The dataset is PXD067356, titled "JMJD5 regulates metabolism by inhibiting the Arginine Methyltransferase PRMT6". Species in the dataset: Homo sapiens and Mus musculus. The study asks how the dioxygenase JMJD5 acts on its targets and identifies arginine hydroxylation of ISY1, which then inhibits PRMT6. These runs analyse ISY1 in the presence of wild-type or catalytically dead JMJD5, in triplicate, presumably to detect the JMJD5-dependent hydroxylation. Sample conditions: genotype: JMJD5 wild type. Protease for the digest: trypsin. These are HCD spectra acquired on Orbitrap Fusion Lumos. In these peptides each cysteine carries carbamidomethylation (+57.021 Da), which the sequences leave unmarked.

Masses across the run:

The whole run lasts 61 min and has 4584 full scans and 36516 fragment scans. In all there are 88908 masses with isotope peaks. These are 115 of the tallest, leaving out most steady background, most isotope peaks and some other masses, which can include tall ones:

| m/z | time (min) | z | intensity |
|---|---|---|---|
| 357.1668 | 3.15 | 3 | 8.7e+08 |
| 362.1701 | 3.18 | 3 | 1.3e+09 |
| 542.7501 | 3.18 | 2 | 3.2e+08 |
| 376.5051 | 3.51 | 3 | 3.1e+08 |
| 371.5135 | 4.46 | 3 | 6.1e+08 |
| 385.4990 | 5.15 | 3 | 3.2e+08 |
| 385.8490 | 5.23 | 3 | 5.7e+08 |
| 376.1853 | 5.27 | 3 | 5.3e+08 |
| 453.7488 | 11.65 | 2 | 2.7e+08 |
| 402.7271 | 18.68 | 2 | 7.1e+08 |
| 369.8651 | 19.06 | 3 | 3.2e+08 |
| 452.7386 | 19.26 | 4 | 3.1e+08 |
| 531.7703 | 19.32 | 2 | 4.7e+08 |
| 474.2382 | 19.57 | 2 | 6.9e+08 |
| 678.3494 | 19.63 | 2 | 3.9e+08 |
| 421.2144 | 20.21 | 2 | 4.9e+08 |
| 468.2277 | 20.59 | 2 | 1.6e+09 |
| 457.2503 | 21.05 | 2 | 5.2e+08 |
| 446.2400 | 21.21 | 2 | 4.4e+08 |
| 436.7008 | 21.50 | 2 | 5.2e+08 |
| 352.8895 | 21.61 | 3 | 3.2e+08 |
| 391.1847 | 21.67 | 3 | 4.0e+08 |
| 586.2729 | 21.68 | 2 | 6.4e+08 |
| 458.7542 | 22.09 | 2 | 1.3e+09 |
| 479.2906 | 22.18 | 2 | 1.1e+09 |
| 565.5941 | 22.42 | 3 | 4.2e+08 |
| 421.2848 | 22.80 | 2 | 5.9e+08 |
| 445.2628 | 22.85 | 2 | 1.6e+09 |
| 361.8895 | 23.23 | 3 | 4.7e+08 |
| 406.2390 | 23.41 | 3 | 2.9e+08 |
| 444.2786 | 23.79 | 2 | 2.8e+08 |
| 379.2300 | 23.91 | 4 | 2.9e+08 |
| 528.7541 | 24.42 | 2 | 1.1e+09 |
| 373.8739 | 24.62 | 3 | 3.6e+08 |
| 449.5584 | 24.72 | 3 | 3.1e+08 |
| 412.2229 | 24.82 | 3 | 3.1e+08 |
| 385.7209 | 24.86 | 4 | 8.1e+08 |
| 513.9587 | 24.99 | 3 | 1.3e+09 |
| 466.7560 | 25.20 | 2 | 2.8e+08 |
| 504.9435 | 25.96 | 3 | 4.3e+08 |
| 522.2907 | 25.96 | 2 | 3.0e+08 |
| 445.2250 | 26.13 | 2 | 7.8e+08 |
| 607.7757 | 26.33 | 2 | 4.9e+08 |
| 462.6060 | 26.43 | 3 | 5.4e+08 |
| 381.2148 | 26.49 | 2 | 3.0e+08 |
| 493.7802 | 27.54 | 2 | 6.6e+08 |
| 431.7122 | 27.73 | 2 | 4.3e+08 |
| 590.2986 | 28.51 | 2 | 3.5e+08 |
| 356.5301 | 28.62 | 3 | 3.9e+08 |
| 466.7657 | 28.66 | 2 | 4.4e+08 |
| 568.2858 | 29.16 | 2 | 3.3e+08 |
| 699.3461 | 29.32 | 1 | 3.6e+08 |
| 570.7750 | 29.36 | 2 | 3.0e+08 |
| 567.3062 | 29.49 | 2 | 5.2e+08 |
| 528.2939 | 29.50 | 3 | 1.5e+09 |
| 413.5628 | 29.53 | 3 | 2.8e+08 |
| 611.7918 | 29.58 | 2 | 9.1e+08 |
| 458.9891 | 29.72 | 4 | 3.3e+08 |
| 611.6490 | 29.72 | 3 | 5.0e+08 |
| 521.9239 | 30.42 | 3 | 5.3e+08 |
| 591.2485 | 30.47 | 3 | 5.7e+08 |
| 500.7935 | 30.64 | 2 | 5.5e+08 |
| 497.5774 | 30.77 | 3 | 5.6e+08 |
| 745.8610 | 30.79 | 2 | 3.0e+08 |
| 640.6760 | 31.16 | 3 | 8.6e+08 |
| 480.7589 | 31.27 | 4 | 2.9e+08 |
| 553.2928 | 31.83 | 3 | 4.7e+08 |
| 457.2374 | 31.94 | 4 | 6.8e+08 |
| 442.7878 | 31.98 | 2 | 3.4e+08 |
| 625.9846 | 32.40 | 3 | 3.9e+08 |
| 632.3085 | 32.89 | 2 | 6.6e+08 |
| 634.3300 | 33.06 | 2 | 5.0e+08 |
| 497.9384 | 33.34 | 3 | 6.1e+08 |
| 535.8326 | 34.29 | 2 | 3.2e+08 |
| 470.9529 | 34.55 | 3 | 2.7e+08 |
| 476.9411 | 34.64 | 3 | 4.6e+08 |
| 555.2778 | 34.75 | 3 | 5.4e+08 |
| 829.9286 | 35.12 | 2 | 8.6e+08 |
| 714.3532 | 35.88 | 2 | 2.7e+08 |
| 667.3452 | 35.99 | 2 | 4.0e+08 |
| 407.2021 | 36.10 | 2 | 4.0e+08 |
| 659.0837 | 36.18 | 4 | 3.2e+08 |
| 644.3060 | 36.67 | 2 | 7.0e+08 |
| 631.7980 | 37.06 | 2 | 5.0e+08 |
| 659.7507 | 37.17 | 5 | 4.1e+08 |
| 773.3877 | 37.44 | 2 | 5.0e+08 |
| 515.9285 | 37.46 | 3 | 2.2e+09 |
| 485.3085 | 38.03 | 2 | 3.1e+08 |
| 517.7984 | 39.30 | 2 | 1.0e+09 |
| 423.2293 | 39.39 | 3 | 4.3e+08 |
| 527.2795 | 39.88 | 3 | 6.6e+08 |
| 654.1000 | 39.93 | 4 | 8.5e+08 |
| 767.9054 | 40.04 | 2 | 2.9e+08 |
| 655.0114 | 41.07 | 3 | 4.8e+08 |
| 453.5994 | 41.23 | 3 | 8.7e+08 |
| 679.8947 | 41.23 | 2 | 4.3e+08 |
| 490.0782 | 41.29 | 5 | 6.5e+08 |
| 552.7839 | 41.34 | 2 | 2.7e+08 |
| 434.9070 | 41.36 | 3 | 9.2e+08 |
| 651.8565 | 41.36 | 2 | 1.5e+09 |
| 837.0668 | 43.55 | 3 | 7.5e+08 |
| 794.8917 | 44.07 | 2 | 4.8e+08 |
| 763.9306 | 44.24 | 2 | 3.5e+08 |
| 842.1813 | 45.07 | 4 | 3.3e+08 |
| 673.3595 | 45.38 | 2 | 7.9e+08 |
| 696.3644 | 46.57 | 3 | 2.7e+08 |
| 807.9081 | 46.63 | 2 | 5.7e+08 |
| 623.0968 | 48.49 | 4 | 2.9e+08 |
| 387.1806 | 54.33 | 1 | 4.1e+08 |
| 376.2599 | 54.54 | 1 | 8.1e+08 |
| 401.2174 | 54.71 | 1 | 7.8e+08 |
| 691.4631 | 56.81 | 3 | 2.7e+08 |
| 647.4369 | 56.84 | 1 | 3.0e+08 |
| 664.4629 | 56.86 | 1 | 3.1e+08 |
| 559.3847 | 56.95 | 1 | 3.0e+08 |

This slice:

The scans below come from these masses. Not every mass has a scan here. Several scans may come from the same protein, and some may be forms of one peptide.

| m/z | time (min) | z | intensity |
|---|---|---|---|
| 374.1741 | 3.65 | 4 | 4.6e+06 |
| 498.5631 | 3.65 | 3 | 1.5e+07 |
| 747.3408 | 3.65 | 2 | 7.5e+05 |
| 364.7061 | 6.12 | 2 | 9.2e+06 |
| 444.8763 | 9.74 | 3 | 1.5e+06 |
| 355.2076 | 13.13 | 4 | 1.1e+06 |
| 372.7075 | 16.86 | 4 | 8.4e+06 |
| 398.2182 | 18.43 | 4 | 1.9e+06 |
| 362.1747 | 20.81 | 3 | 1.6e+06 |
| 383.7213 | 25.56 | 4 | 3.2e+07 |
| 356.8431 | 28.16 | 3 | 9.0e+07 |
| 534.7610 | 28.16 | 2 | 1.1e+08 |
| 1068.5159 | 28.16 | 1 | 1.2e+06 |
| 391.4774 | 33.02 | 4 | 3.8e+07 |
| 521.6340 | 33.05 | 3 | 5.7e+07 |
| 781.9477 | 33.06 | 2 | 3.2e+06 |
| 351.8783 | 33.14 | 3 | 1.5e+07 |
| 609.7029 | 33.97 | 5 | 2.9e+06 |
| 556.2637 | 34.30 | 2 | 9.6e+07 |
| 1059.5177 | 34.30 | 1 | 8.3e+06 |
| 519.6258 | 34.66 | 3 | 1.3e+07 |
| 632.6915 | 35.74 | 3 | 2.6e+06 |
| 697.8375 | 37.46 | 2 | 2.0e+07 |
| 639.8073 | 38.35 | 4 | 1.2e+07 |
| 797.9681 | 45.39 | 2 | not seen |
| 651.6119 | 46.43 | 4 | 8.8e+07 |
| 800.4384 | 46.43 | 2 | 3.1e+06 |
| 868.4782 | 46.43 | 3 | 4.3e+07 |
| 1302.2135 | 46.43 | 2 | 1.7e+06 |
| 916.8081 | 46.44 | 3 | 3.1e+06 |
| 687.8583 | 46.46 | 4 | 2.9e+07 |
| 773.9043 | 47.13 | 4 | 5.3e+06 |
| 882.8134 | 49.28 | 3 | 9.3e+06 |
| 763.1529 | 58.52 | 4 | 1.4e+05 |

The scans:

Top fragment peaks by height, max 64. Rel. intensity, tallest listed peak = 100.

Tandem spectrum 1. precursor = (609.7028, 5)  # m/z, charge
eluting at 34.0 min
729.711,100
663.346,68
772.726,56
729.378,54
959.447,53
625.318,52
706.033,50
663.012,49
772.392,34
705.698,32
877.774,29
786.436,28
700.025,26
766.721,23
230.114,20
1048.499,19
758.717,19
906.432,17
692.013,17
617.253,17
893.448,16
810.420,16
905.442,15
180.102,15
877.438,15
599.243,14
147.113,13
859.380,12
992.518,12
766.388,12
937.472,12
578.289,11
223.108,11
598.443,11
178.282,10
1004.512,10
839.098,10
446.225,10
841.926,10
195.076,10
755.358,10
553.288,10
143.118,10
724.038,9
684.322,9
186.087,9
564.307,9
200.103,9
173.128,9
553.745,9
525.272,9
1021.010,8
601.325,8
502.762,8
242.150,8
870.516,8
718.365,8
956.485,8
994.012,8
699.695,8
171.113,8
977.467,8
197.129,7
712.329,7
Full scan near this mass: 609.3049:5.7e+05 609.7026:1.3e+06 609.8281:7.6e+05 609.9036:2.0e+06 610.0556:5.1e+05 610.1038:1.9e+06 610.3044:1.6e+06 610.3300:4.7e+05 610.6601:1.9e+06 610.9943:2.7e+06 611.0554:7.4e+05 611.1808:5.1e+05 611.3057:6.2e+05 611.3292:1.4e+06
Rank 1: TQGQDSLEAQLSSLESSRRVHTSTPSDK
Posterior probability: 0.99
Other candidates: -
Identified fragments: 663.346 y18³⁺ M+1, 772.726 y21³⁺ M+1, 729.378 y13²⁺, 625.318 y17³⁺, 706.033 y19³⁺ M+1, 663.012 y18³⁺, 772.392 y21³⁺, 705.698 y19³⁺, 877.774 y24³⁺ M+1, 230.114 b2, 692.013 b19³⁺, 617.253 b6, 877.438 y24³⁺, 599.243 b6-H2O, 147.113 y1, 859.380 b8, 937.472 y17²⁺, 839.098 y23³⁺, 446.225 y4, 841.926 y15-NH3²⁺, 994.012 y18²⁺, 712.329 b7-H2O

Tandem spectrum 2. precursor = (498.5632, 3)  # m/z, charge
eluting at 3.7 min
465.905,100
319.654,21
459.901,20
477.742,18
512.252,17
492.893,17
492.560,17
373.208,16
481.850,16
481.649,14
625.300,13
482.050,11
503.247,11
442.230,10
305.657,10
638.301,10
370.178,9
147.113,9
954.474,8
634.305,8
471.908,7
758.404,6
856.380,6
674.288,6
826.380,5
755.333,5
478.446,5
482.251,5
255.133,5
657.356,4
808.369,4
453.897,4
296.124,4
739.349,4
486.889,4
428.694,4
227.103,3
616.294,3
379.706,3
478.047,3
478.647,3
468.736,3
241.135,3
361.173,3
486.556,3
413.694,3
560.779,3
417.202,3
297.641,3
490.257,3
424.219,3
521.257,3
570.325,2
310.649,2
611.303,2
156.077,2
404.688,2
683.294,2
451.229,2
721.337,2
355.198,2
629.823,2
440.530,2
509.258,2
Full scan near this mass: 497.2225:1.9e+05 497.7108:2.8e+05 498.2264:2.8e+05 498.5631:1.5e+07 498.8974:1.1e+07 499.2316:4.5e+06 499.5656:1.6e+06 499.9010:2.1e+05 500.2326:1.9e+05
Rank 1: HRNTETSKS(ph)PEK
Posterior probability: 0.99
Other candidates: -
Identified fragments: 465.905 parent-H3PO4³⁺, 319.654 b5²⁺, 477.742 b8²⁺, 512.252 b9-H3PO4²⁺, 492.893 parent-NH3³⁺, 492.560 parent-H2O³⁺, 373.208 y3, 625.300 b11-H3PO4²⁺, 442.230 y4-H3PO4, 638.301 b5, 370.178 b6²⁺, 147.113 y1, 954.474 b8, 758.404 y7-H3PO4, 856.380 y7, 674.288 b11²⁺, 826.380 b7, 755.333 y6, 255.133 b4²⁺, 657.356 y6-H3PO4, 808.369 b7-H2O, 739.349 b6, 428.694 y7²⁺, 227.103 internal PE, 379.706 y7-H3PO4²⁺, 468.736 b8-H2O²⁺, 361.173 b6-H2O²⁺, 413.694 b7²⁺, 560.779 b10-H3PO4²⁺, 570.325 y5-H3PO4, 310.649 b5-H2O²⁺, 404.688 b7-H2O²⁺, 721.337 b6-H2O, 355.198 y3-H2O, 629.823 y11-H3PO4²⁺, 509.258 b4

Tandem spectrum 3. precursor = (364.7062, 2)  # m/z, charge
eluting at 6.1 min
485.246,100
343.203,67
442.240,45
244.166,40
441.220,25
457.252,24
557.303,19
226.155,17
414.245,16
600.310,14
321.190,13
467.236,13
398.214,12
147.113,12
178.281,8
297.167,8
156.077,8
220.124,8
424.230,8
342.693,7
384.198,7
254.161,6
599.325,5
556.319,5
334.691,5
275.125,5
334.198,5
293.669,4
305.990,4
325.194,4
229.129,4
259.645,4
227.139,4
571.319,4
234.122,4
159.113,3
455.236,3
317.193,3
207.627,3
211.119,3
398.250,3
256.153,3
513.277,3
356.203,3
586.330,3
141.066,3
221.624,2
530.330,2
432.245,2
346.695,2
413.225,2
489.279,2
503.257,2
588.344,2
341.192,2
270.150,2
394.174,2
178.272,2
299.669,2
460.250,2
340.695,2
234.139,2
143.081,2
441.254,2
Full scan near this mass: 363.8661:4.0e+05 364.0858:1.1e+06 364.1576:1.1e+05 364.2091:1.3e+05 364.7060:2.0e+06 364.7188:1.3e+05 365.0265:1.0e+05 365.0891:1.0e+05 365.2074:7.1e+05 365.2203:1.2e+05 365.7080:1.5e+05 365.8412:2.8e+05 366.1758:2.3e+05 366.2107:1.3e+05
Rank 1: RPGSSPK
Posterior probability: 0.45
Other candidates: GRSPSPK, 0.30
The evidence is split between these peptides.
Identified fragments for the leading candidate: 485.246 b5, 244.166 y2, 457.252 a5, 226.155 y2-H2O, 467.236 b5-H2O, 398.214 b4, 147.113 y1, 254.161 b2, 227.139 y2-NH3, 234.122 b5-H2O²⁺

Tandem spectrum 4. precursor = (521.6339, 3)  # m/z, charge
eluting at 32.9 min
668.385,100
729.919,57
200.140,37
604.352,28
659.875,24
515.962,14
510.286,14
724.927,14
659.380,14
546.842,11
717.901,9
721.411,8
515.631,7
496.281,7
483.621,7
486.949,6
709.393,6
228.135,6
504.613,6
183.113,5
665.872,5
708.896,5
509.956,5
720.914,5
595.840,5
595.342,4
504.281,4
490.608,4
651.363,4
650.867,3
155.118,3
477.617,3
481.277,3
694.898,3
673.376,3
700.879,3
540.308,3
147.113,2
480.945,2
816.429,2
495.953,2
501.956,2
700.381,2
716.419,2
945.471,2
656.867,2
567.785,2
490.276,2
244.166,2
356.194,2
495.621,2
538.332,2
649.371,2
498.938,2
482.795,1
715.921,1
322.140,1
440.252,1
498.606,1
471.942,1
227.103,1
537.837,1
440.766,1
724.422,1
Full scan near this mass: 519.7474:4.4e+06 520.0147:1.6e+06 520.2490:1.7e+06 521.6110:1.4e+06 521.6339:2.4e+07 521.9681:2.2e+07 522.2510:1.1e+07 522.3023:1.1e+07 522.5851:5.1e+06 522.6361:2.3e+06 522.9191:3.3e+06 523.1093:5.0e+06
Rank 1: NLQDLVRGIRNHK
Posterior probability: 0.99
Other candidates: -
Identified fragments: 668.385 y11²⁺, 200.140 a2, 604.352 y10²⁺, 659.875 y11-NH3²⁺, 515.962 parent-NH3³⁺, 724.927 y12²⁺, 659.380 y11-H2O²⁺, 546.842 y9²⁺, 515.631 parent-H2O³⁺, 483.621 y12³⁺, 709.393 b12²⁺ M+1, 228.135 b2, 708.896 b12²⁺, 595.840 y10-NH3²⁺, 700.879 b12-NH3²⁺ M+1, 147.113 y1, 700.381 b12-NH3²⁺, 716.419 y12-NH3²⁺, 356.194 b3, 538.332 y9-NH3²⁺, 715.921 y12-H2O²⁺, 440.766 y7²⁺, 724.422 y6

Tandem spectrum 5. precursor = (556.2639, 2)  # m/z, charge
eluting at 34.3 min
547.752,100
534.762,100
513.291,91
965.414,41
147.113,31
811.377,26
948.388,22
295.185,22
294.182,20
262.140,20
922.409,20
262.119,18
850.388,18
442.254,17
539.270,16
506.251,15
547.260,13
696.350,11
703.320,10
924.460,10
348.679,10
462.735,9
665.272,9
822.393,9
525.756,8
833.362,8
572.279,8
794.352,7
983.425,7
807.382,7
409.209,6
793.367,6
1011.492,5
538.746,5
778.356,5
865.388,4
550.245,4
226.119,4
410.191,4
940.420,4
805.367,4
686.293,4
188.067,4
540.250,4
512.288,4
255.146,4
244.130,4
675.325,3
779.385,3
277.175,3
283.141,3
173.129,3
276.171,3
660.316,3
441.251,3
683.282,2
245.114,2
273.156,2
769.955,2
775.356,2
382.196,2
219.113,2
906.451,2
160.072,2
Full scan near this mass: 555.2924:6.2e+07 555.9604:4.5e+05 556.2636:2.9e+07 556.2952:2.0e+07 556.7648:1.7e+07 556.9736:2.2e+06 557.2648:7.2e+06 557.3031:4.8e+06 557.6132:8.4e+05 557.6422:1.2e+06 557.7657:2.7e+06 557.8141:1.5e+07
Rank 1: (carb)-GSIDRMFDK
Posterior probability: 0.85
Other candidates: -
Identified fragments: 547.752 parent-NH3²⁺, 965.414 b8, 147.113 y1, 811.377 y6, 948.388 b8-NH3, 262.140 y2, 850.388 b7, 506.251 y8²⁺, 547.260 parent-H2O²⁺, 696.350 y5, 703.320 b6, 924.460 y7, 348.679 y5²⁺, 462.735 y7²⁺, 822.393 a7, 833.362 b7-NH3, 572.279 b5, 794.352 y6-NH3, 409.209 y3, 793.367 y6-H2O, 1011.492 y8, 550.245 internal DRMF, 686.293 b6-NH3, 188.067 b2, 540.250 y4, 244.130 y2-H2O, 675.325 a6, 283.141 b3-H2O, 245.114 y2-NH3, 273.156 a3, 906.451 y7-H2O, 160.072 a2

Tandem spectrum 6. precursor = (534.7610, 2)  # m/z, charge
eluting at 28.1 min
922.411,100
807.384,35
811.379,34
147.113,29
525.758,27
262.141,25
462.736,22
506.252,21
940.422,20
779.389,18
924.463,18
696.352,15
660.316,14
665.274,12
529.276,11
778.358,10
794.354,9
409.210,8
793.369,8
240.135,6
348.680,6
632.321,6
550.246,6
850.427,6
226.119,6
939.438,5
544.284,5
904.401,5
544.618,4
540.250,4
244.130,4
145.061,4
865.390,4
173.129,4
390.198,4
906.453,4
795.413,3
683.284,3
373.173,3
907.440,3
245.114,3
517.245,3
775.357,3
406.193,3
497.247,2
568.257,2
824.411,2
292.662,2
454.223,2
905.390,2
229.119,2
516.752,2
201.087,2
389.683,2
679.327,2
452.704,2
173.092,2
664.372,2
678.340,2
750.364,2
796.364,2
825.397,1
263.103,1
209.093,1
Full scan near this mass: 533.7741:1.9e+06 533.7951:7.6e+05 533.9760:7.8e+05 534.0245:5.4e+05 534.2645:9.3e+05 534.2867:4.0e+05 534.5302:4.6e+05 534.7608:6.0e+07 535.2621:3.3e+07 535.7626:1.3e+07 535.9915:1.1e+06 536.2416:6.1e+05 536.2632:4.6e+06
Relative to scan 5, the neutral mass is about 43.01 Da lighter. The peaks in common include that scan's y3, y4, y5, y5²⁺, y6, y7, y7²⁺ and y8²⁺. Moved by the same mass: that scan's b2 to 145.061, b5 to 529.276, b6 to 660.316, b7 to 807.384, b8 to 922.411.
Rank 1: GSIDRMFDK
Posterior probability: 0.99
Other candidates: -
Identified fragments: 922.411 b8, 807.384 b7, 811.379 y6, 147.113 y1, 525.758 parent-H2O²⁺, 262.141 y2, 462.736 y7²⁺, 506.252 y8²⁺, 779.389 a7, 924.463 y7, 696.352 y5, 660.316 b6, 529.276 b5, 794.354 y6-NH3, 409.210 y3, 793.369 y6-H2O, 240.135 b3-H2O, 348.680 y5²⁺, 632.321 a6, 550.246 internal DRMF, 904.401 b8-H2O, 540.250 y4, 244.130 y2-H2O, 145.061 b2, 906.453 y7-H2O, 373.173 b4, 907.440 y7-NH3, 245.114 y2-NH3, 406.193 y6²⁺, 497.247 y8-H2O²⁺, 454.223 y7-NH3²⁺, 905.390 b8-NH3, 229.119 internal ID, 679.327 y5-NH3, 452.704 b8-H2O²⁺, 678.340 y5-H2O, 263.103 internal FD

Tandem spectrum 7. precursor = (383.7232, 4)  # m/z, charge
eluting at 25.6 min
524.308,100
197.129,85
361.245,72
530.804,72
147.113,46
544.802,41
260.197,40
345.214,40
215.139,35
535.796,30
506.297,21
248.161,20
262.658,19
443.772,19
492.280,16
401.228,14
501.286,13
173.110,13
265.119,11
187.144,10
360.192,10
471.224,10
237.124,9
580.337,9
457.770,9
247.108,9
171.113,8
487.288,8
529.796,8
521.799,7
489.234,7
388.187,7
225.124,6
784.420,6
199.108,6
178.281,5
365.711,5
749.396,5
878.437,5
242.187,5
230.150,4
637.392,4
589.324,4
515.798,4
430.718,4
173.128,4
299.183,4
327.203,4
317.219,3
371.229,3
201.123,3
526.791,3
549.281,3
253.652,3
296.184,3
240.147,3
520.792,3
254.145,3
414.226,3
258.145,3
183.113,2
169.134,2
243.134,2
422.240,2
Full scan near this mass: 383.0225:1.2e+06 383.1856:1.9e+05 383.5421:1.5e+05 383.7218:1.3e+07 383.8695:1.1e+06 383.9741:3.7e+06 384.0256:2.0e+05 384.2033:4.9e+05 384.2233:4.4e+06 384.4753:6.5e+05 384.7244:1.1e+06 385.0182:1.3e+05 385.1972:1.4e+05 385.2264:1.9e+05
Rank 1: AARAARFGISSVPTK
Posterior probability: 0.99
Other candidates: -
Identified fragments: 147.113 y1, 544.802 b11²⁺, 345.214 y3, 535.796 b11-H2O²⁺, 248.161 y2, 492.280 b10-H2O²⁺, 401.228 b8²⁺, 501.286 b10²⁺, 173.110 y3²⁺, 580.337 b6-NH3, 457.770 b9²⁺, 784.420 b8-NH3, 230.150 y2-H2O, 299.183 b3, 327.203 y3-H2O, 258.145 internal GIS

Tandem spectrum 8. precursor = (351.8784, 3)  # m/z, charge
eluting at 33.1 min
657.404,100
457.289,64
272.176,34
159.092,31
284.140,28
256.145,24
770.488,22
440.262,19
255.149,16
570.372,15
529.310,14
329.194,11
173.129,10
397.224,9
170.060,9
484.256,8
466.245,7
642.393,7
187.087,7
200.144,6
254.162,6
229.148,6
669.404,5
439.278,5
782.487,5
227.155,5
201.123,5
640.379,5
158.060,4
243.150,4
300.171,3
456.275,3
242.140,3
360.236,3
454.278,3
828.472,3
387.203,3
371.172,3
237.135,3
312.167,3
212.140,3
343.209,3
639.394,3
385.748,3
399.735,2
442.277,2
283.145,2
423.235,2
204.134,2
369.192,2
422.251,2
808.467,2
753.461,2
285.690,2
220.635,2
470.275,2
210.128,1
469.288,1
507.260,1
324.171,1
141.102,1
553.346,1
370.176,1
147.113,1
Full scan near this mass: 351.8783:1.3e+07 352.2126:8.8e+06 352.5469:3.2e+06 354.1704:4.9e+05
Rank 1: no reliable match

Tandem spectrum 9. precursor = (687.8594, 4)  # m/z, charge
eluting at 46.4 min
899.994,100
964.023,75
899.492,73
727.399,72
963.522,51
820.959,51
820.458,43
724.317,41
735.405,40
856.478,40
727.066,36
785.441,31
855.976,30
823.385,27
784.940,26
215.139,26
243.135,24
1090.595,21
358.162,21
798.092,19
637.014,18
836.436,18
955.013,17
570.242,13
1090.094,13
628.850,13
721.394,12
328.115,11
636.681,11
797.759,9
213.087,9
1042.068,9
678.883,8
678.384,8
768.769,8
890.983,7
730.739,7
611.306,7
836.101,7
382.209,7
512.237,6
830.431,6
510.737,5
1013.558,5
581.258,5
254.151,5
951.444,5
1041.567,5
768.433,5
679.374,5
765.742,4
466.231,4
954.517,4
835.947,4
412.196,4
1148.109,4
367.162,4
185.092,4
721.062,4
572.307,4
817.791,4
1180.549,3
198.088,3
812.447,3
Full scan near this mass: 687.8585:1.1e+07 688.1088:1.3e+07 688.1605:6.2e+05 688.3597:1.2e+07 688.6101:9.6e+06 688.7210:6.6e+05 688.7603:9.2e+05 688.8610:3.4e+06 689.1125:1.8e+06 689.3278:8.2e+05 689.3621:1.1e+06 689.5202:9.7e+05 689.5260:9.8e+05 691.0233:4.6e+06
Rank 1: LEDPDPGVQSAAVNVICELARRNPK
Posterior probability: 0.99
Other candidates: -
Identified fragments: 899.994 y16²⁺ M+1, 964.023 y17²⁺ M+1, 899.492 y16²⁺, 727.399 y20³⁺ M+1, 963.522 y17²⁺, 820.959 y14²⁺ M+1, 820.458 y14²⁺, 724.317 b7, 735.405 y12²⁺, 856.478 y15²⁺ M+1, 727.066 y20³⁺, 785.441 y13²⁺ M+1, 855.976 y15²⁺, 823.385 b8, 784.940 y13²⁺, 215.139 a2, 243.135 b2, 1090.595 y20²⁺ M+1, 358.162 b3, 798.092 y22³⁺ M+1, 836.436 y23³⁺ M+1, 955.013 y17-NH3²⁺, 570.242 b5, 1090.094 y20²⁺, 628.850 y10²⁺, 328.115 internal DPD, 797.759 y22³⁺, 213.087 internal DP, 1042.068 y19²⁺ M+1, 678.883 y11²⁺ M+1, 678.384 y11²⁺, 890.983 y16-NH3²⁺, 836.101 y23³⁺, 382.209 internal PGVQ, 254.151 internal PGV, 951.444 b9, 1041.567 y19²⁺, 466.231 internal PDPGV, 954.517 y17-H2O²⁺, 367.162 internal PDPG, 185.092 internal DP-CO, 572.307 y9²⁺, 1180.549 b12

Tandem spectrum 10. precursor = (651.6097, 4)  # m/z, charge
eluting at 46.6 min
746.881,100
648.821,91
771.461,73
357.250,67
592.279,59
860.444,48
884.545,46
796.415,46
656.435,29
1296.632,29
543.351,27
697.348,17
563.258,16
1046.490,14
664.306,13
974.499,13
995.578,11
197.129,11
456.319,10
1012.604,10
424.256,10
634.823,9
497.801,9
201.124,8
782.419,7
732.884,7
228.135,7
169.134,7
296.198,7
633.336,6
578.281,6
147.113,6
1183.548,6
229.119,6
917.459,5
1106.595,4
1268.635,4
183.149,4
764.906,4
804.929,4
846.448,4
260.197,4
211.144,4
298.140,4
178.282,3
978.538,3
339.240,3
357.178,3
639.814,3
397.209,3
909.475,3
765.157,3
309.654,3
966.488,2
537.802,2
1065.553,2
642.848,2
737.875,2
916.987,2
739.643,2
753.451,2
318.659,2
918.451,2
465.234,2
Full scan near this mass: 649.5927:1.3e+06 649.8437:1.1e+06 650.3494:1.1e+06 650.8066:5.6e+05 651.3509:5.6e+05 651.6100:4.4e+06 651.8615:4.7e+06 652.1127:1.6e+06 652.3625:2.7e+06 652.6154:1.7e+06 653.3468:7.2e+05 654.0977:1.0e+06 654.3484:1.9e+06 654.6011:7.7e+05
Rank 1: RYQDTPGVEHIPVVQIDLSVPLK
Posterior probability: 0.99
Other candidates: -
Identified fragments: 746.881 b13²⁺, 648.821 b11²⁺, 771.461 y7, 357.250 y3, 592.279 b10²⁺, 860.444 b15²⁺, 884.545 y8, 796.415 b14²⁺, 656.435 y6, 1296.632 b11, 543.351 y5, 697.348 b12²⁺, 563.258 b4, 1046.490 b9, 664.306 b5, 974.499 b17²⁺, 995.578 y9-NH3, 197.129 internal PV, 456.319 y4, 1012.604 y9, 424.256 internal PVVQ, 497.801 y9-H2O²⁺, 201.124 internal LS, 228.135 internal VQ, 169.134 internal PV-CO, 296.198 internal PVV, 633.336 internal PGVEHI, 147.113 y1, 1183.548 b10, 229.119 internal VE, 1268.635 a11, 183.149 internal IP-CO, 260.197 y2, 211.144 internal IP, 339.240 y3-H2O, 357.178 internal QID, 639.814 b11-H2O²⁺, 1065.553 b19-H2O²⁺, 737.875 b13-H2O²⁺, 916.987 b16²⁺, 753.451 y7-H2O, 465.234 b12³⁺

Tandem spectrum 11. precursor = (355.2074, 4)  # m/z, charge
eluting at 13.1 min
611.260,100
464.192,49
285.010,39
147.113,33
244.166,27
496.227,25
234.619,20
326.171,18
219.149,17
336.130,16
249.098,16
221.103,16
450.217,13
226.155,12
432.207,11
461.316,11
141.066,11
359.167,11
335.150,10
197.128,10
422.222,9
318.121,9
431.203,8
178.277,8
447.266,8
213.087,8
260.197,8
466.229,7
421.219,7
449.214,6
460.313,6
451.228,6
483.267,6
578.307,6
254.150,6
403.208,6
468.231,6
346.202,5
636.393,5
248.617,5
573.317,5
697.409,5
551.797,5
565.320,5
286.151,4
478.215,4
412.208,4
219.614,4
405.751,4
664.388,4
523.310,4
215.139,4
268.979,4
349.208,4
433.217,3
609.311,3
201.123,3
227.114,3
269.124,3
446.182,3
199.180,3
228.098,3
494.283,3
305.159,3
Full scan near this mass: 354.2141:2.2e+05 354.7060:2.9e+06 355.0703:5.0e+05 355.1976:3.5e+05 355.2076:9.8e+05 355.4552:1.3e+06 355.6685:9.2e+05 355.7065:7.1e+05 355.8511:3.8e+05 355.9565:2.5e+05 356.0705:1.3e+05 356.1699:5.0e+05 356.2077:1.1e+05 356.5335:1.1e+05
Rank 1: no reliable match

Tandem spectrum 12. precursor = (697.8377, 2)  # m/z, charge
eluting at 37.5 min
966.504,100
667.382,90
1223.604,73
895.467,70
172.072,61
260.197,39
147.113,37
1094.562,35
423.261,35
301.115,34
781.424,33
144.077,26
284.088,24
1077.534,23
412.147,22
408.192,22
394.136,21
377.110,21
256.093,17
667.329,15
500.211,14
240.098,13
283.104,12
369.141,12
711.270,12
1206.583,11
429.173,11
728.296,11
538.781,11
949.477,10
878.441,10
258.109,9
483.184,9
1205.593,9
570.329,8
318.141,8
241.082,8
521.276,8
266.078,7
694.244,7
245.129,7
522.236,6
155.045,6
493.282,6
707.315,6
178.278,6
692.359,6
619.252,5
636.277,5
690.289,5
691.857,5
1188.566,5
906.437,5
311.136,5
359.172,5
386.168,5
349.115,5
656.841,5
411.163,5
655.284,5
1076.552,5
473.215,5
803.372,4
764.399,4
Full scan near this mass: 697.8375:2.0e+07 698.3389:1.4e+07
Rank 1: not identified

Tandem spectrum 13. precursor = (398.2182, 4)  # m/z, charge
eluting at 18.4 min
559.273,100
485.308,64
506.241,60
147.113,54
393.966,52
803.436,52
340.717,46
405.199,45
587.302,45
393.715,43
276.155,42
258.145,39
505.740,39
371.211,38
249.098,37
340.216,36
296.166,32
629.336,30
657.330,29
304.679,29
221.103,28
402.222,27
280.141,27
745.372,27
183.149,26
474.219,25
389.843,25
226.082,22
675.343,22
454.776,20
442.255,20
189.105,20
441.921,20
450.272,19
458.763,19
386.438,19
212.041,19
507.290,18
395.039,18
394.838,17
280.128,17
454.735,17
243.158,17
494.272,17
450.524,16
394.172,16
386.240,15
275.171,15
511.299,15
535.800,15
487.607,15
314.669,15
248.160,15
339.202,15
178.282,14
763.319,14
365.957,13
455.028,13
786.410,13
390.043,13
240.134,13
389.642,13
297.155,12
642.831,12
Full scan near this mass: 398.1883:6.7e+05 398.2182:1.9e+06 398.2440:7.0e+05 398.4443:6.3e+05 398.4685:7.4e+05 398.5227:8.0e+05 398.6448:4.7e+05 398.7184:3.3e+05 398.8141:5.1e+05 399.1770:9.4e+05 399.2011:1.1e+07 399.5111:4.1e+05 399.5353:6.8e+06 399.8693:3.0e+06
Rank 1: EHRPGPIGNERSLK
Posterior probability: 0.99
Other candidates: -
Identified fragments: 559.273 b5-H2O, 147.113 y1, 393.966 parent-H2O⁴⁺ M+1, 803.436 y7, 405.199 b3-H2O, 393.715 parent-H2O⁴⁺, 249.098 b2-H2O, 402.222 y7²⁺, 280.141 b5-H2O²⁺, 442.255 y12³⁺ M+1, 441.921 y12³⁺, 458.763 y8²⁺, 507.290 y9²⁺, 535.800 y10²⁺, 487.607 y13³⁺, 365.957 y13⁴⁺, 786.410 y7-NH3

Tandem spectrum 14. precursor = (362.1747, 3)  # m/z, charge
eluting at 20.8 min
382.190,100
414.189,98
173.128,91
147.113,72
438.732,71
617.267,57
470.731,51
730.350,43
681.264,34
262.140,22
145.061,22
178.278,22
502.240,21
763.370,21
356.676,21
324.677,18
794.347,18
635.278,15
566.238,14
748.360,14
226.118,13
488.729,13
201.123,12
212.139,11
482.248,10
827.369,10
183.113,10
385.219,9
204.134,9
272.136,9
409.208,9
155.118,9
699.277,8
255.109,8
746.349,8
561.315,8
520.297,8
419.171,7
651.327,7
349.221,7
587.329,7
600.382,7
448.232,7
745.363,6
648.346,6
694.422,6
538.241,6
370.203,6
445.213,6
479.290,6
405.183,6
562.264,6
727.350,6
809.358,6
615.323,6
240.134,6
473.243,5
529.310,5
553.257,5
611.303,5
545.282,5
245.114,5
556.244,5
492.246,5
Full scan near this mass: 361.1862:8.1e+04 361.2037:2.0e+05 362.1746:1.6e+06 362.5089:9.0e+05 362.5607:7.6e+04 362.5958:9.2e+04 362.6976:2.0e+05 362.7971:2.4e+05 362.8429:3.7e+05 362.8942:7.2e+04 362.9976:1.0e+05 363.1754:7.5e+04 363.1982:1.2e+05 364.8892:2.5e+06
Relative to scan 6, the neutral mass is about 15.99 Da heavier. The peaks in common include that scan's b2, y1, y2 and y3. Shifted by that mass, divided by the ion's charge: scan 6's y4 to 556.244, y5²⁺ to 356.676, y6 to 827.369, y6²⁺ to 414.189, y7²⁺ to 470.731.
Rank 1: GSIDRM(ox)FDK
Posterior probability: 0.99
Other candidates: -
Identified fragments: 382.190 y6-CH4SO²⁺, 414.189 y6²⁺, 147.113 y1, 438.732 y7-CH4SO²⁺, 470.731 y7²⁺, 262.140 y2, 145.061 b2, 763.370 y6-CH4SO, 356.676 y5²⁺, 324.677 y5-CH4SO²⁺, 566.238 internal DRM(ox)F, 827.369 y6, 385.219 internal IDR, 409.208 y3, 419.171 internal DRM(ox), 648.346 y5-CH4SO, 405.183 y6-H2O²⁺, 809.358 y6-H2O, 240.134 b3-H2O, 245.114 y2-NH3, 556.244 y4, 492.246 y4-CH4SO

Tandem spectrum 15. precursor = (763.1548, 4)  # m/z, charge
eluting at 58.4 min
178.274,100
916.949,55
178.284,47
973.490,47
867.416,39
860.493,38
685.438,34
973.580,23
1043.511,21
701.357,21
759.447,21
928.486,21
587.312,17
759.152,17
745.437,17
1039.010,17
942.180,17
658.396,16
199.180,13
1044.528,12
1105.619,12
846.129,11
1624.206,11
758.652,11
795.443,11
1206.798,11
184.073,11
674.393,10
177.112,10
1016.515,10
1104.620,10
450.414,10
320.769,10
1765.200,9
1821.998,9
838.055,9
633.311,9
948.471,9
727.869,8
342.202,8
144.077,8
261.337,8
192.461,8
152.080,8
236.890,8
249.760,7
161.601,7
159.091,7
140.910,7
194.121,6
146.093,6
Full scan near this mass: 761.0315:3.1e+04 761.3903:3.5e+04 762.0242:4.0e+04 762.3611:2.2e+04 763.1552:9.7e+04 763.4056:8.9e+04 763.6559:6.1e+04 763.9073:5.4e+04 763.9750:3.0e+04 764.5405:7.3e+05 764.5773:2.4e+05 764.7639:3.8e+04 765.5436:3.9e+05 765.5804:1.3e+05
Rank 1: RIGYLAASQSFHEGTDVIMLTTNQIRK
Posterior probability: 0.90
Other candidates: -
Identified fragments: 916.949 b17²⁺, 973.490 b18²⁺, 867.416 b16²⁺, 860.493 y7, 973.580 y8, 759.447 y6, 928.486 y16²⁺, 745.437 b7, 1039.010 b19²⁺, 658.396 y5, 1105.619 y9 M+1, 758.652 parent-H2O⁴⁺, 795.443 y14²⁺, 674.393 b6, 1104.620 y9

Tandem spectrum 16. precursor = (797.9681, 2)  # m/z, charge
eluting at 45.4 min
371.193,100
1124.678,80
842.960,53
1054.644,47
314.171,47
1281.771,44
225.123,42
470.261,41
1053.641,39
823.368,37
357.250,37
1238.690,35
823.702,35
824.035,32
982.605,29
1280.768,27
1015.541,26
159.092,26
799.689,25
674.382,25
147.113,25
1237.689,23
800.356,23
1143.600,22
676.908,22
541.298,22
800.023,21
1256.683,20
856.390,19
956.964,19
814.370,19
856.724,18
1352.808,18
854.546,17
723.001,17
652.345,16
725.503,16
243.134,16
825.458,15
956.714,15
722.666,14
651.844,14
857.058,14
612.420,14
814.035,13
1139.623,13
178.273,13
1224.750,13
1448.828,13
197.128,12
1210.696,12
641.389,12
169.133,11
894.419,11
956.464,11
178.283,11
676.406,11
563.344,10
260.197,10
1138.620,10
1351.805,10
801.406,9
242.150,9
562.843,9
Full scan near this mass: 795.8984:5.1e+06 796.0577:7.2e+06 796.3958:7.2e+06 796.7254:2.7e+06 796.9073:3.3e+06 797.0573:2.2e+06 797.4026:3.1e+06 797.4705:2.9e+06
Rank 1: (carb)-SIAGVAAQEIRVPLK
Posterior probability: 0.65
Other candidates: -
Identified fragments: 371.193 internal QEI, 1124.678 y10, 1054.644 y9 M+1, 1053.641 y9, 357.250 y3, 1238.690 b12, 982.605 y8, 1280.768 y12, 147.113 y1, 854.546 y7, 725.503 y6, 612.420 y5, 1139.623 b11, 1448.828 b14, 1210.696 a12, 676.406 y13²⁺, 563.344 y10²⁺ M+1, 260.197 y2, 1351.805 y13, 242.150 internal IAG, 562.843 y10²⁺

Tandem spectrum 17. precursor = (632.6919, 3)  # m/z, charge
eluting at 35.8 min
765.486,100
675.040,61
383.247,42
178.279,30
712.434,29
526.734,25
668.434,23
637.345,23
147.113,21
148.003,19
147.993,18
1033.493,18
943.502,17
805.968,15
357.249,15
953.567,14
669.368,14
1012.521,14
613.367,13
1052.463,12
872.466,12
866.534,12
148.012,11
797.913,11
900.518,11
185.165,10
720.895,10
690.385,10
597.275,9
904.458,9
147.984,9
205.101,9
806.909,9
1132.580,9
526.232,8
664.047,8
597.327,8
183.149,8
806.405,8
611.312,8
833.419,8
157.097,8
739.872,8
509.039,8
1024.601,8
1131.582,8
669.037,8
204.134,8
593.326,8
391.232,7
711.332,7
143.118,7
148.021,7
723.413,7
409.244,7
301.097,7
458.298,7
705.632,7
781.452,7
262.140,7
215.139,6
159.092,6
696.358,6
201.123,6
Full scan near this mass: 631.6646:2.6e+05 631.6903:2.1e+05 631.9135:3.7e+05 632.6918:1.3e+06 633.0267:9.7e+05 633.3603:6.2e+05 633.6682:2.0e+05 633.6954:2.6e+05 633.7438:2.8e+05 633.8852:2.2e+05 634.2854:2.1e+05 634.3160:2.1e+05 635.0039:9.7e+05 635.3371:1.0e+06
Rank 1: KLTVNGVCASTPPLTPIK
Posterior probability: 0.99
Other candidates: -
Identified fragments: 765.486 y7, 383.247 y7²⁺, 712.434 b7, 668.434 y6, 147.113 y1, 943.502 b9, 357.249 y3, 953.567 y9, 1012.521 b10-H2O, 613.367 b6, 872.466 b8, 866.534 y8, 1132.580 b11 M+1, 1024.601 y10, 1131.582 b11, 409.244 internal TPPL, 458.298 y4

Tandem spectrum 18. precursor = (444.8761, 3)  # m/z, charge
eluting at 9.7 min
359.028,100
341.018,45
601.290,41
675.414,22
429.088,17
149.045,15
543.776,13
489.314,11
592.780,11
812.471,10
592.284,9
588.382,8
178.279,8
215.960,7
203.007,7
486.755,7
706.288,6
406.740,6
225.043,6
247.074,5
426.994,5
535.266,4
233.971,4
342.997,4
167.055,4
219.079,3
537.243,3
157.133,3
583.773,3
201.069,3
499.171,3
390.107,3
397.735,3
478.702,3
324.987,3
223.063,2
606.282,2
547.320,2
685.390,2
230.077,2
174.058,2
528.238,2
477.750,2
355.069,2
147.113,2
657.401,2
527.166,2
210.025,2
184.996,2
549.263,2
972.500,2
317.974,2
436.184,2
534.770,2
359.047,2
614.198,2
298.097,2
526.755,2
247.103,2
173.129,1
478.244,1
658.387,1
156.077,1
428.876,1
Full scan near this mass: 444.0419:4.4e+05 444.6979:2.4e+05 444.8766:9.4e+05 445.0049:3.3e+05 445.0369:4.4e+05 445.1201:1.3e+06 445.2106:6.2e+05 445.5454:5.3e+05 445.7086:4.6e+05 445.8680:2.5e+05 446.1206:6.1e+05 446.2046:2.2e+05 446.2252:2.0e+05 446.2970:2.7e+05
Rank 1: MDNCHSVSRVK
Posterior probability: 0.99
Other candidates: -
Identified fragments: 601.290 y10²⁺, 675.414 y6, 543.776 y9²⁺, 489.314 y4, 592.780 y10-NH3²⁺, 812.471 y7, 592.284 y10-H2O²⁺, 588.382 y5, 486.755 y8²⁺, 406.740 y7²⁺, 247.074 b2, 535.266 y9-NH3²⁺, 219.079 a2, 499.171 internal NCHS, 390.107 internal DNC, 397.735 y7-H2O²⁺, 477.750 y8-H2O²⁺, 147.113 y1, 657.401 y6-H2O, 527.166 internal DNCH, 972.500 y8, 534.770 y9-H2O²⁺, 478.244 y8-NH3²⁺, 658.387 y6-NH3

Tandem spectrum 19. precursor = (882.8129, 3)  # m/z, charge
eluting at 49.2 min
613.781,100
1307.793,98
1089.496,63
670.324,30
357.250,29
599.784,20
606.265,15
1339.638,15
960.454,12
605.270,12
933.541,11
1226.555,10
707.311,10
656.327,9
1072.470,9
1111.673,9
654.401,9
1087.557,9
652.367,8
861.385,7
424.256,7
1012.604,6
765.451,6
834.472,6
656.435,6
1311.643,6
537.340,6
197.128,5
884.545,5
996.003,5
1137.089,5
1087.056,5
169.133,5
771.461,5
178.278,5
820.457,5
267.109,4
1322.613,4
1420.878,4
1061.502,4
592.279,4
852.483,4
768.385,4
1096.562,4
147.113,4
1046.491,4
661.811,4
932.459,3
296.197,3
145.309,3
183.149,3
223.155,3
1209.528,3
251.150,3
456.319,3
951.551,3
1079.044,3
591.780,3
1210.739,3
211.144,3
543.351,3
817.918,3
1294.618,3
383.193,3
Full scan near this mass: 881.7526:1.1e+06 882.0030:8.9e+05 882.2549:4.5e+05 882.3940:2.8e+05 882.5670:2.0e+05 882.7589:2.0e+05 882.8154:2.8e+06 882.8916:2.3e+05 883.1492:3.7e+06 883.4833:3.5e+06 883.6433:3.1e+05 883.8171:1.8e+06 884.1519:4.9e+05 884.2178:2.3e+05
Compared with scan 10, this peptide measures about 43.01 Da heavier. The peaks in common include scan 10's y1, y3, y4, y5, y6, y7, y8 and y9. Shifted by that mass, divided by the ion's charge: scan 10's b4 to 606.265, b5 to 707.311, b9 to 1089.496, b10 to 1226.555, b10²⁺ to 613.781.
Rank 1: (carb)-RYQDTPGVEHIPVVQIDLSVPLK
Posterior probability: 0.70
Other candidates: -
Identified fragments: 613.781 b10²⁺, 1307.793 y12, 1089.496 b9, 670.324 b11²⁺, 357.250 y3, 606.265 b4, 1339.638 b11, 960.454 b8, 605.270 b10-NH3²⁺, 1226.555 b10, 707.311 b5, 1072.470 b9-NH3, 1111.673 y10, 654.401 y12²⁺, 1087.557 b19-NH3²⁺, 652.367 internal PVVQID, 861.385 b7, 424.256 internal PVVQ, 1012.604 y9, 656.435 y6, 1311.643 a11, 537.340 internal PVVQI, 197.128 internal PV, 884.545 y8, 996.003 b17²⁺, 1137.089 b20-NH3²⁺, 1087.056 b19-H2O²⁺, 169.133 internal PV-CO, 771.461 y7, 267.109 internal EH, 1322.613 b11-NH3, 1420.878 y13, 1061.502 a9, 768.385 b13²⁺, 147.113 y1, 661.811 b11-NH3²⁺, 932.459 a8, 296.197 internal PVV, 183.149 internal IP-CO, 223.155 internal HI-CO, 1209.528 b10-NH3, 251.150 internal HI, 456.319 y4, 1210.739 y11, 211.144 internal IP, 543.351 y5, 817.918 b14²⁺, 383.193 internal PGVE

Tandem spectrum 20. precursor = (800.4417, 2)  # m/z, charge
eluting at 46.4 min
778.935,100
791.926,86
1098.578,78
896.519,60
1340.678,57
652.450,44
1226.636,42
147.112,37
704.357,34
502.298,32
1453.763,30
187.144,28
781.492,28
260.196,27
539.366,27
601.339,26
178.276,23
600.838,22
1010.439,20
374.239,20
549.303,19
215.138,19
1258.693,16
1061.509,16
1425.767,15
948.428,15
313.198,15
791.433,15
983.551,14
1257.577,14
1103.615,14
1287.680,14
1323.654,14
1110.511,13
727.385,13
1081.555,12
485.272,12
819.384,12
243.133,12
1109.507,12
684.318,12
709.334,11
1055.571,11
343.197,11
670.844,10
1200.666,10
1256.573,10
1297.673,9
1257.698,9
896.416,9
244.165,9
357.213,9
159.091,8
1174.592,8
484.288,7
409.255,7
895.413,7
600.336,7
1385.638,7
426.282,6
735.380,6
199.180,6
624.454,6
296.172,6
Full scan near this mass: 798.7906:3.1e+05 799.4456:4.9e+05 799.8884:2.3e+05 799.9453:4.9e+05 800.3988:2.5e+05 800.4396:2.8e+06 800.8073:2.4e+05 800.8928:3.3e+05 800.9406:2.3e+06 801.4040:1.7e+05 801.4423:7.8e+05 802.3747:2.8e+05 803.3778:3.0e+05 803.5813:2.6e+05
Rank 1: (carb)-LRILIEDSDQNLK
Posterior probability: 0.85
Other candidates: -
Identified fragments: 791.926 parent-NH3²⁺, 1098.578 b9, 896.519 b7, 1340.678 b11, 652.450 b5, 1226.636 b10, 147.112 y1, 704.357 y6, 502.298 y4, 1453.763 b12, 781.492 b6, 260.196 y2, 539.366 b4, 374.239 y3, 215.138 internal IE-CO, 1061.509 y9, 1425.767 y12-H2O, 948.428 y8, 313.198 b2, 791.433 parent-H2O²⁺, 983.551 b8, 1287.680 y11, 1323.654 b11-NH3, 727.385 b12²⁺, 1081.555 b9-NH3, 485.272 y4-NH3, 819.384 y7, 243.133 internal IE, 670.844 b11²⁺, 357.213 y3-NH3, 1174.592 y10, 484.288 y4-H2O, 409.255 b3-NH3, 426.282 b3, 624.454 a5, 296.172 b2-NH3

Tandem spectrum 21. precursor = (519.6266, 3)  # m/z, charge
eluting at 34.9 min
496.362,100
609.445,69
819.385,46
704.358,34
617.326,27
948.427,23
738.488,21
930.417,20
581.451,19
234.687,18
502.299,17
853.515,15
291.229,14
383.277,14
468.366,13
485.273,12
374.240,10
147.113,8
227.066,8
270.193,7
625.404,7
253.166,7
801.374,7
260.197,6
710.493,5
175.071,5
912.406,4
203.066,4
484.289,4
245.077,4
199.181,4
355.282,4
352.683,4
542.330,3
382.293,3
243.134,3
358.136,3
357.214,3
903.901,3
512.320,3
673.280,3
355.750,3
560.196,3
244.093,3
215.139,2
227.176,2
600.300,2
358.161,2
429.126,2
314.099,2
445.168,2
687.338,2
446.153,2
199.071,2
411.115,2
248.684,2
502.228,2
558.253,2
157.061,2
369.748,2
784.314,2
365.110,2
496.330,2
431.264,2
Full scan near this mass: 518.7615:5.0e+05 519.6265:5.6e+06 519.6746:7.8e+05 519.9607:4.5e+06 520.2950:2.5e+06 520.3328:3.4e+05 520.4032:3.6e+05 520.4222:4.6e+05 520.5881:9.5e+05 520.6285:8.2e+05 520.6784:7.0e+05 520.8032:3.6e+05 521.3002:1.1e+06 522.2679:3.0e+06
Compared with scan 20, this peptide measures about 43.01 Da lighter. Recurring here: scan 20's y1, y2, y3, y4, y6, y7 and y8. Shifted by that mass: scan 20's b2 to 270.193, b3 to 383.277, b4 to 496.362, b5 to 609.445, b6 to 738.488.
Rank 1: LRILIEDSDQNLK
Posterior probability: 0.99
Other candidates: -
Identified fragments: 496.362 b4, 609.445 b5, 819.385 y7, 704.358 y6, 617.326 y5, 948.427 y8, 738.488 b6, 930.417 y8-H2O, 581.451 a5, 502.299 y4, 853.515 b7, 383.277 b3, 468.366 a4, 485.273 y4-NH3, 374.240 y3, 147.113 y1, 227.066 internal ED-H2O, 270.193 b2, 253.166 b2-NH3, 801.374 y7-H2O, 260.197 y2, 710.493 a6, 175.071 internal DS-CO, 203.066 internal DS, 484.289 y4-H2O, 245.077 internal ED, 199.181 internal IL-CO, 355.282 a3, 352.683 y6²⁺, 243.134 internal IE, 358.136 internal DQN, 357.214 y3-NH3, 244.093 internal DQ, 215.139 internal IE-CO, 227.176 internal IL, 600.300 y5-NH3, 358.161 internal IED, 445.168 internal SDQN, 687.338 y6-NH3, 446.153 internal DSDQ, 248.684 b4²⁺, 369.748 b6²⁺

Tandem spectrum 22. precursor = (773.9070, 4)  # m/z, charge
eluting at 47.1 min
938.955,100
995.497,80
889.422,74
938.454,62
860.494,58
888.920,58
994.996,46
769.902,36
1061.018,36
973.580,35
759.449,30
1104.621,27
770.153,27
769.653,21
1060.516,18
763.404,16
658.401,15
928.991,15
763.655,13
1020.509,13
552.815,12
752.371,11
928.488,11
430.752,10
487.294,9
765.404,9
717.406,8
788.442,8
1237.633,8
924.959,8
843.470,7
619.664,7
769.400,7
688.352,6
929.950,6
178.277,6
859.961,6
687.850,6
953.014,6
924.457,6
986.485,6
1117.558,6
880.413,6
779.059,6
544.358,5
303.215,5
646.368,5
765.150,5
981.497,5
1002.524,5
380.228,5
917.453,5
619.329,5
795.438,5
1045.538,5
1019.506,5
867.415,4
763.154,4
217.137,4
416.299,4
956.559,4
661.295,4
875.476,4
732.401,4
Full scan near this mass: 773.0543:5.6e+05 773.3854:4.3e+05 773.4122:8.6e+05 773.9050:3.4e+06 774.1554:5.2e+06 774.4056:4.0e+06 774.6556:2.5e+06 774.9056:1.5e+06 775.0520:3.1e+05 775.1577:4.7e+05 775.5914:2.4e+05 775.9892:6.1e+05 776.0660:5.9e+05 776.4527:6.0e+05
Against scan 15, the neutral mass is about 43.01 Da heavier. Shared peaks include scan 15's y5, y6, y7, y8, y9, y14²⁺ and y16²⁺. Shifted by that mass, divided by the ion's charge: that scan's b6 to 717.406, b7 to 788.442, b16²⁺ to 888.920, b17²⁺ to 938.454, b18²⁺ to 994.996.
Rank 1: (carb)-RIGYLAASQSFHEGTDVIMLTTNQIRK
Posterior probability: 0.60
Other candidates: -
Identified fragments: 938.955 b17²⁺ M+1, 995.497 b18²⁺ M+1, 889.422 b16²⁺ M+1, 938.454 b17²⁺, 860.494 y7, 888.920 b16²⁺, 994.996 b18²⁺, 769.902 parent-NH3⁴⁺ M+1, 1061.018 b19²⁺ M+1, 973.580 y8, 759.449 y6, 1104.621 y9, 770.153 parent-NH3⁴⁺ M+2, 769.653 parent-NH3⁴⁺, 1060.516 b19²⁺, 658.401 y5, 928.991 y16²⁺ M+1, 552.815 y9²⁺, 752.371 b13²⁺, 928.488 y16²⁺, 430.752 y7²⁺, 487.294 y8²⁺, 717.406 b6, 788.442 b7, 1237.633 b11, 843.470 y7-NH3, 769.400 parent-H2O⁴⁺, 688.352 b12²⁺ M+1, 929.950 b17-NH3²⁺, 859.961 y15²⁺, 687.850 b12²⁺, 986.485 b18-NH3²⁺, 880.413 b16-NH3²⁺, 544.358 y4, 303.215 y2, 646.368 b5, 380.228 y6²⁺, 795.438 y14²⁺, 1045.538 y18²⁺, 416.299 y3, 956.559 y8-NH3, 875.476 b8

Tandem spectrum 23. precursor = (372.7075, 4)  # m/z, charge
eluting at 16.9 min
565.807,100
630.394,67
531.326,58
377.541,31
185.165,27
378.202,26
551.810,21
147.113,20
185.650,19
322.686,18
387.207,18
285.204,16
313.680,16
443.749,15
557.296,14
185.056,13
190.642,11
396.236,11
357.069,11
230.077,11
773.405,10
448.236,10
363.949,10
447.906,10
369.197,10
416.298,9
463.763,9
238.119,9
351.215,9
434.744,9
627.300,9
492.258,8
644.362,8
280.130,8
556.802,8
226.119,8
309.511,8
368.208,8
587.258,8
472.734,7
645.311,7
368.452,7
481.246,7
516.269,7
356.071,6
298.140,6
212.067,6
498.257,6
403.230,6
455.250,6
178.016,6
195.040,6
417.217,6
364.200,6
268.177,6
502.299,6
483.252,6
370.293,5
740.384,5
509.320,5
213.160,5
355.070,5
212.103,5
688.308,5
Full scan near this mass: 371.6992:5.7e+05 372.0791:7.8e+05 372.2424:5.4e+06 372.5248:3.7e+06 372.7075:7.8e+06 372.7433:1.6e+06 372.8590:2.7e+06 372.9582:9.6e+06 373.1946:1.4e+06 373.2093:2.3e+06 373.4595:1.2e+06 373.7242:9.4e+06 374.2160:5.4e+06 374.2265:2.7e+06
Rank 1: unassigned

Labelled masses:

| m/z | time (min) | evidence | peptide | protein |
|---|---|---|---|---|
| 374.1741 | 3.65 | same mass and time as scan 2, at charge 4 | HRNTETSKS(ph)PEK | AP3D1 |
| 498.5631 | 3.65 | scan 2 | HRNTETSKS(ph)PEK | AP3D1 |
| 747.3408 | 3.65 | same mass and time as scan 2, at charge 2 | HRNTETSKS(ph)PEK | AP3D1 |
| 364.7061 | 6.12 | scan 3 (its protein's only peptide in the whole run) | RPGSSPK (only a guess) | TSKU, if the peptide is right (rests on one peptide) |
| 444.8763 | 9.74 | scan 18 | MDNCHSVSRVK | KMT2A |
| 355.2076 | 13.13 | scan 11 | not assigned | - |
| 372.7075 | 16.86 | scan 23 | not assigned | - |
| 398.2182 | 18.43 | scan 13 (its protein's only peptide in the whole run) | EHRPGPIGNERSLK | PRRC2B (rests on one peptide) |
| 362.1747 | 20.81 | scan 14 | GSIDRM(ox)FDK | AP3D1 |
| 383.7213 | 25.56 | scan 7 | AARAARFGISSVPTK | SARNP |
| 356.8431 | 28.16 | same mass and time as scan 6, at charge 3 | GSIDRMFDK | AP3D1 |
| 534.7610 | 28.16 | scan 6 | GSIDRMFDK | AP3D1 |
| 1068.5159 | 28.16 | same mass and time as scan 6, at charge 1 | GSIDRMFDK | AP3D1 |
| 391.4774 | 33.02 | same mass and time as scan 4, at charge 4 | NLQDLVRGIRNHK | AP3D1 |
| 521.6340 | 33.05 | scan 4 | NLQDLVRGIRNHK | AP3D1 |
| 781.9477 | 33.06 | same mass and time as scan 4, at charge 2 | NLQDLVRGIRNHK | AP3D1 |
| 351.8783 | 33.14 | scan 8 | not assigned | - |
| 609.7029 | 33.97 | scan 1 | TQGQDSLEAQLSSLESSRRVHTSTPSDK | KMT2A |
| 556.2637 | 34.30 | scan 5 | (carb)-GSIDRMFDK | AP3D1 |
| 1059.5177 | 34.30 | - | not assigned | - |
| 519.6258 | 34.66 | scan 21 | LRILIEDSDQNLK | AP3D1 |
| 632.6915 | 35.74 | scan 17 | KLTVNGVCASTPPLTPIK | ERRFI1 |
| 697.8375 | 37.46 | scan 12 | not assigned | - |
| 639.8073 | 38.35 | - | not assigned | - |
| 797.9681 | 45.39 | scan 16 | (carb)-SIAGVAAQEIRVPLK (uncertain) | ERRFI1, if the peptide is right |
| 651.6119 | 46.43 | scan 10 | RYQDTPGVEHIPVVQIDLSVPLK | AP3D1 |
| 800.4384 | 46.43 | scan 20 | (carb)-LRILIEDSDQNLK | AP3D1 |
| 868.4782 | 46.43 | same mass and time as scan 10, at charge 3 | RYQDTPGVEHIPVVQIDLSVPLK | AP3D1 |
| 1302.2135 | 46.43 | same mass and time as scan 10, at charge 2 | RYQDTPGVEHIPVVQIDLSVPLK | AP3D1 |
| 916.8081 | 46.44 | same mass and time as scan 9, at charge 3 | LEDPDPGVQSAAVNVICELARRNPK | AP3D1 |
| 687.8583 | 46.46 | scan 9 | LEDPDPGVQSAAVNVICELARRNPK | AP3D1 |
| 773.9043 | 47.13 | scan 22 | (carb)-RIGYLAASQSFHEGTDVIMLTTNQIRK (uncertain) | AP3D1, if the peptide is right |
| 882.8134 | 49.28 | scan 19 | (carb)-RYQDTPGVEHIPVVQIDLSVPLK (uncertain) | AP3D1, if the peptide is right |
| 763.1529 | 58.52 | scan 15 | RIGYLAASQSFHEGTDVIMLTTNQIRK | AP3D1 |

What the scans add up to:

- Scans 1 and 18: 2 peptides of Histone-lysine N-methyltransferase 2A (KMT2A, Q03164). These scans cover residues 2780-2818 of its 3969 residues.
- Scans 2, 4, 5, 6, 9, 10, 14, 15, 20 and 21: 7 peptides of AP-3 complex subunit delta-1 (AP3D1, O14617). These scans cover residues 8-29, 92-118, 192-216, 308-320, 692-714 and 821-832 of its 1153 residues. Scans 19 and 22 may belong here too.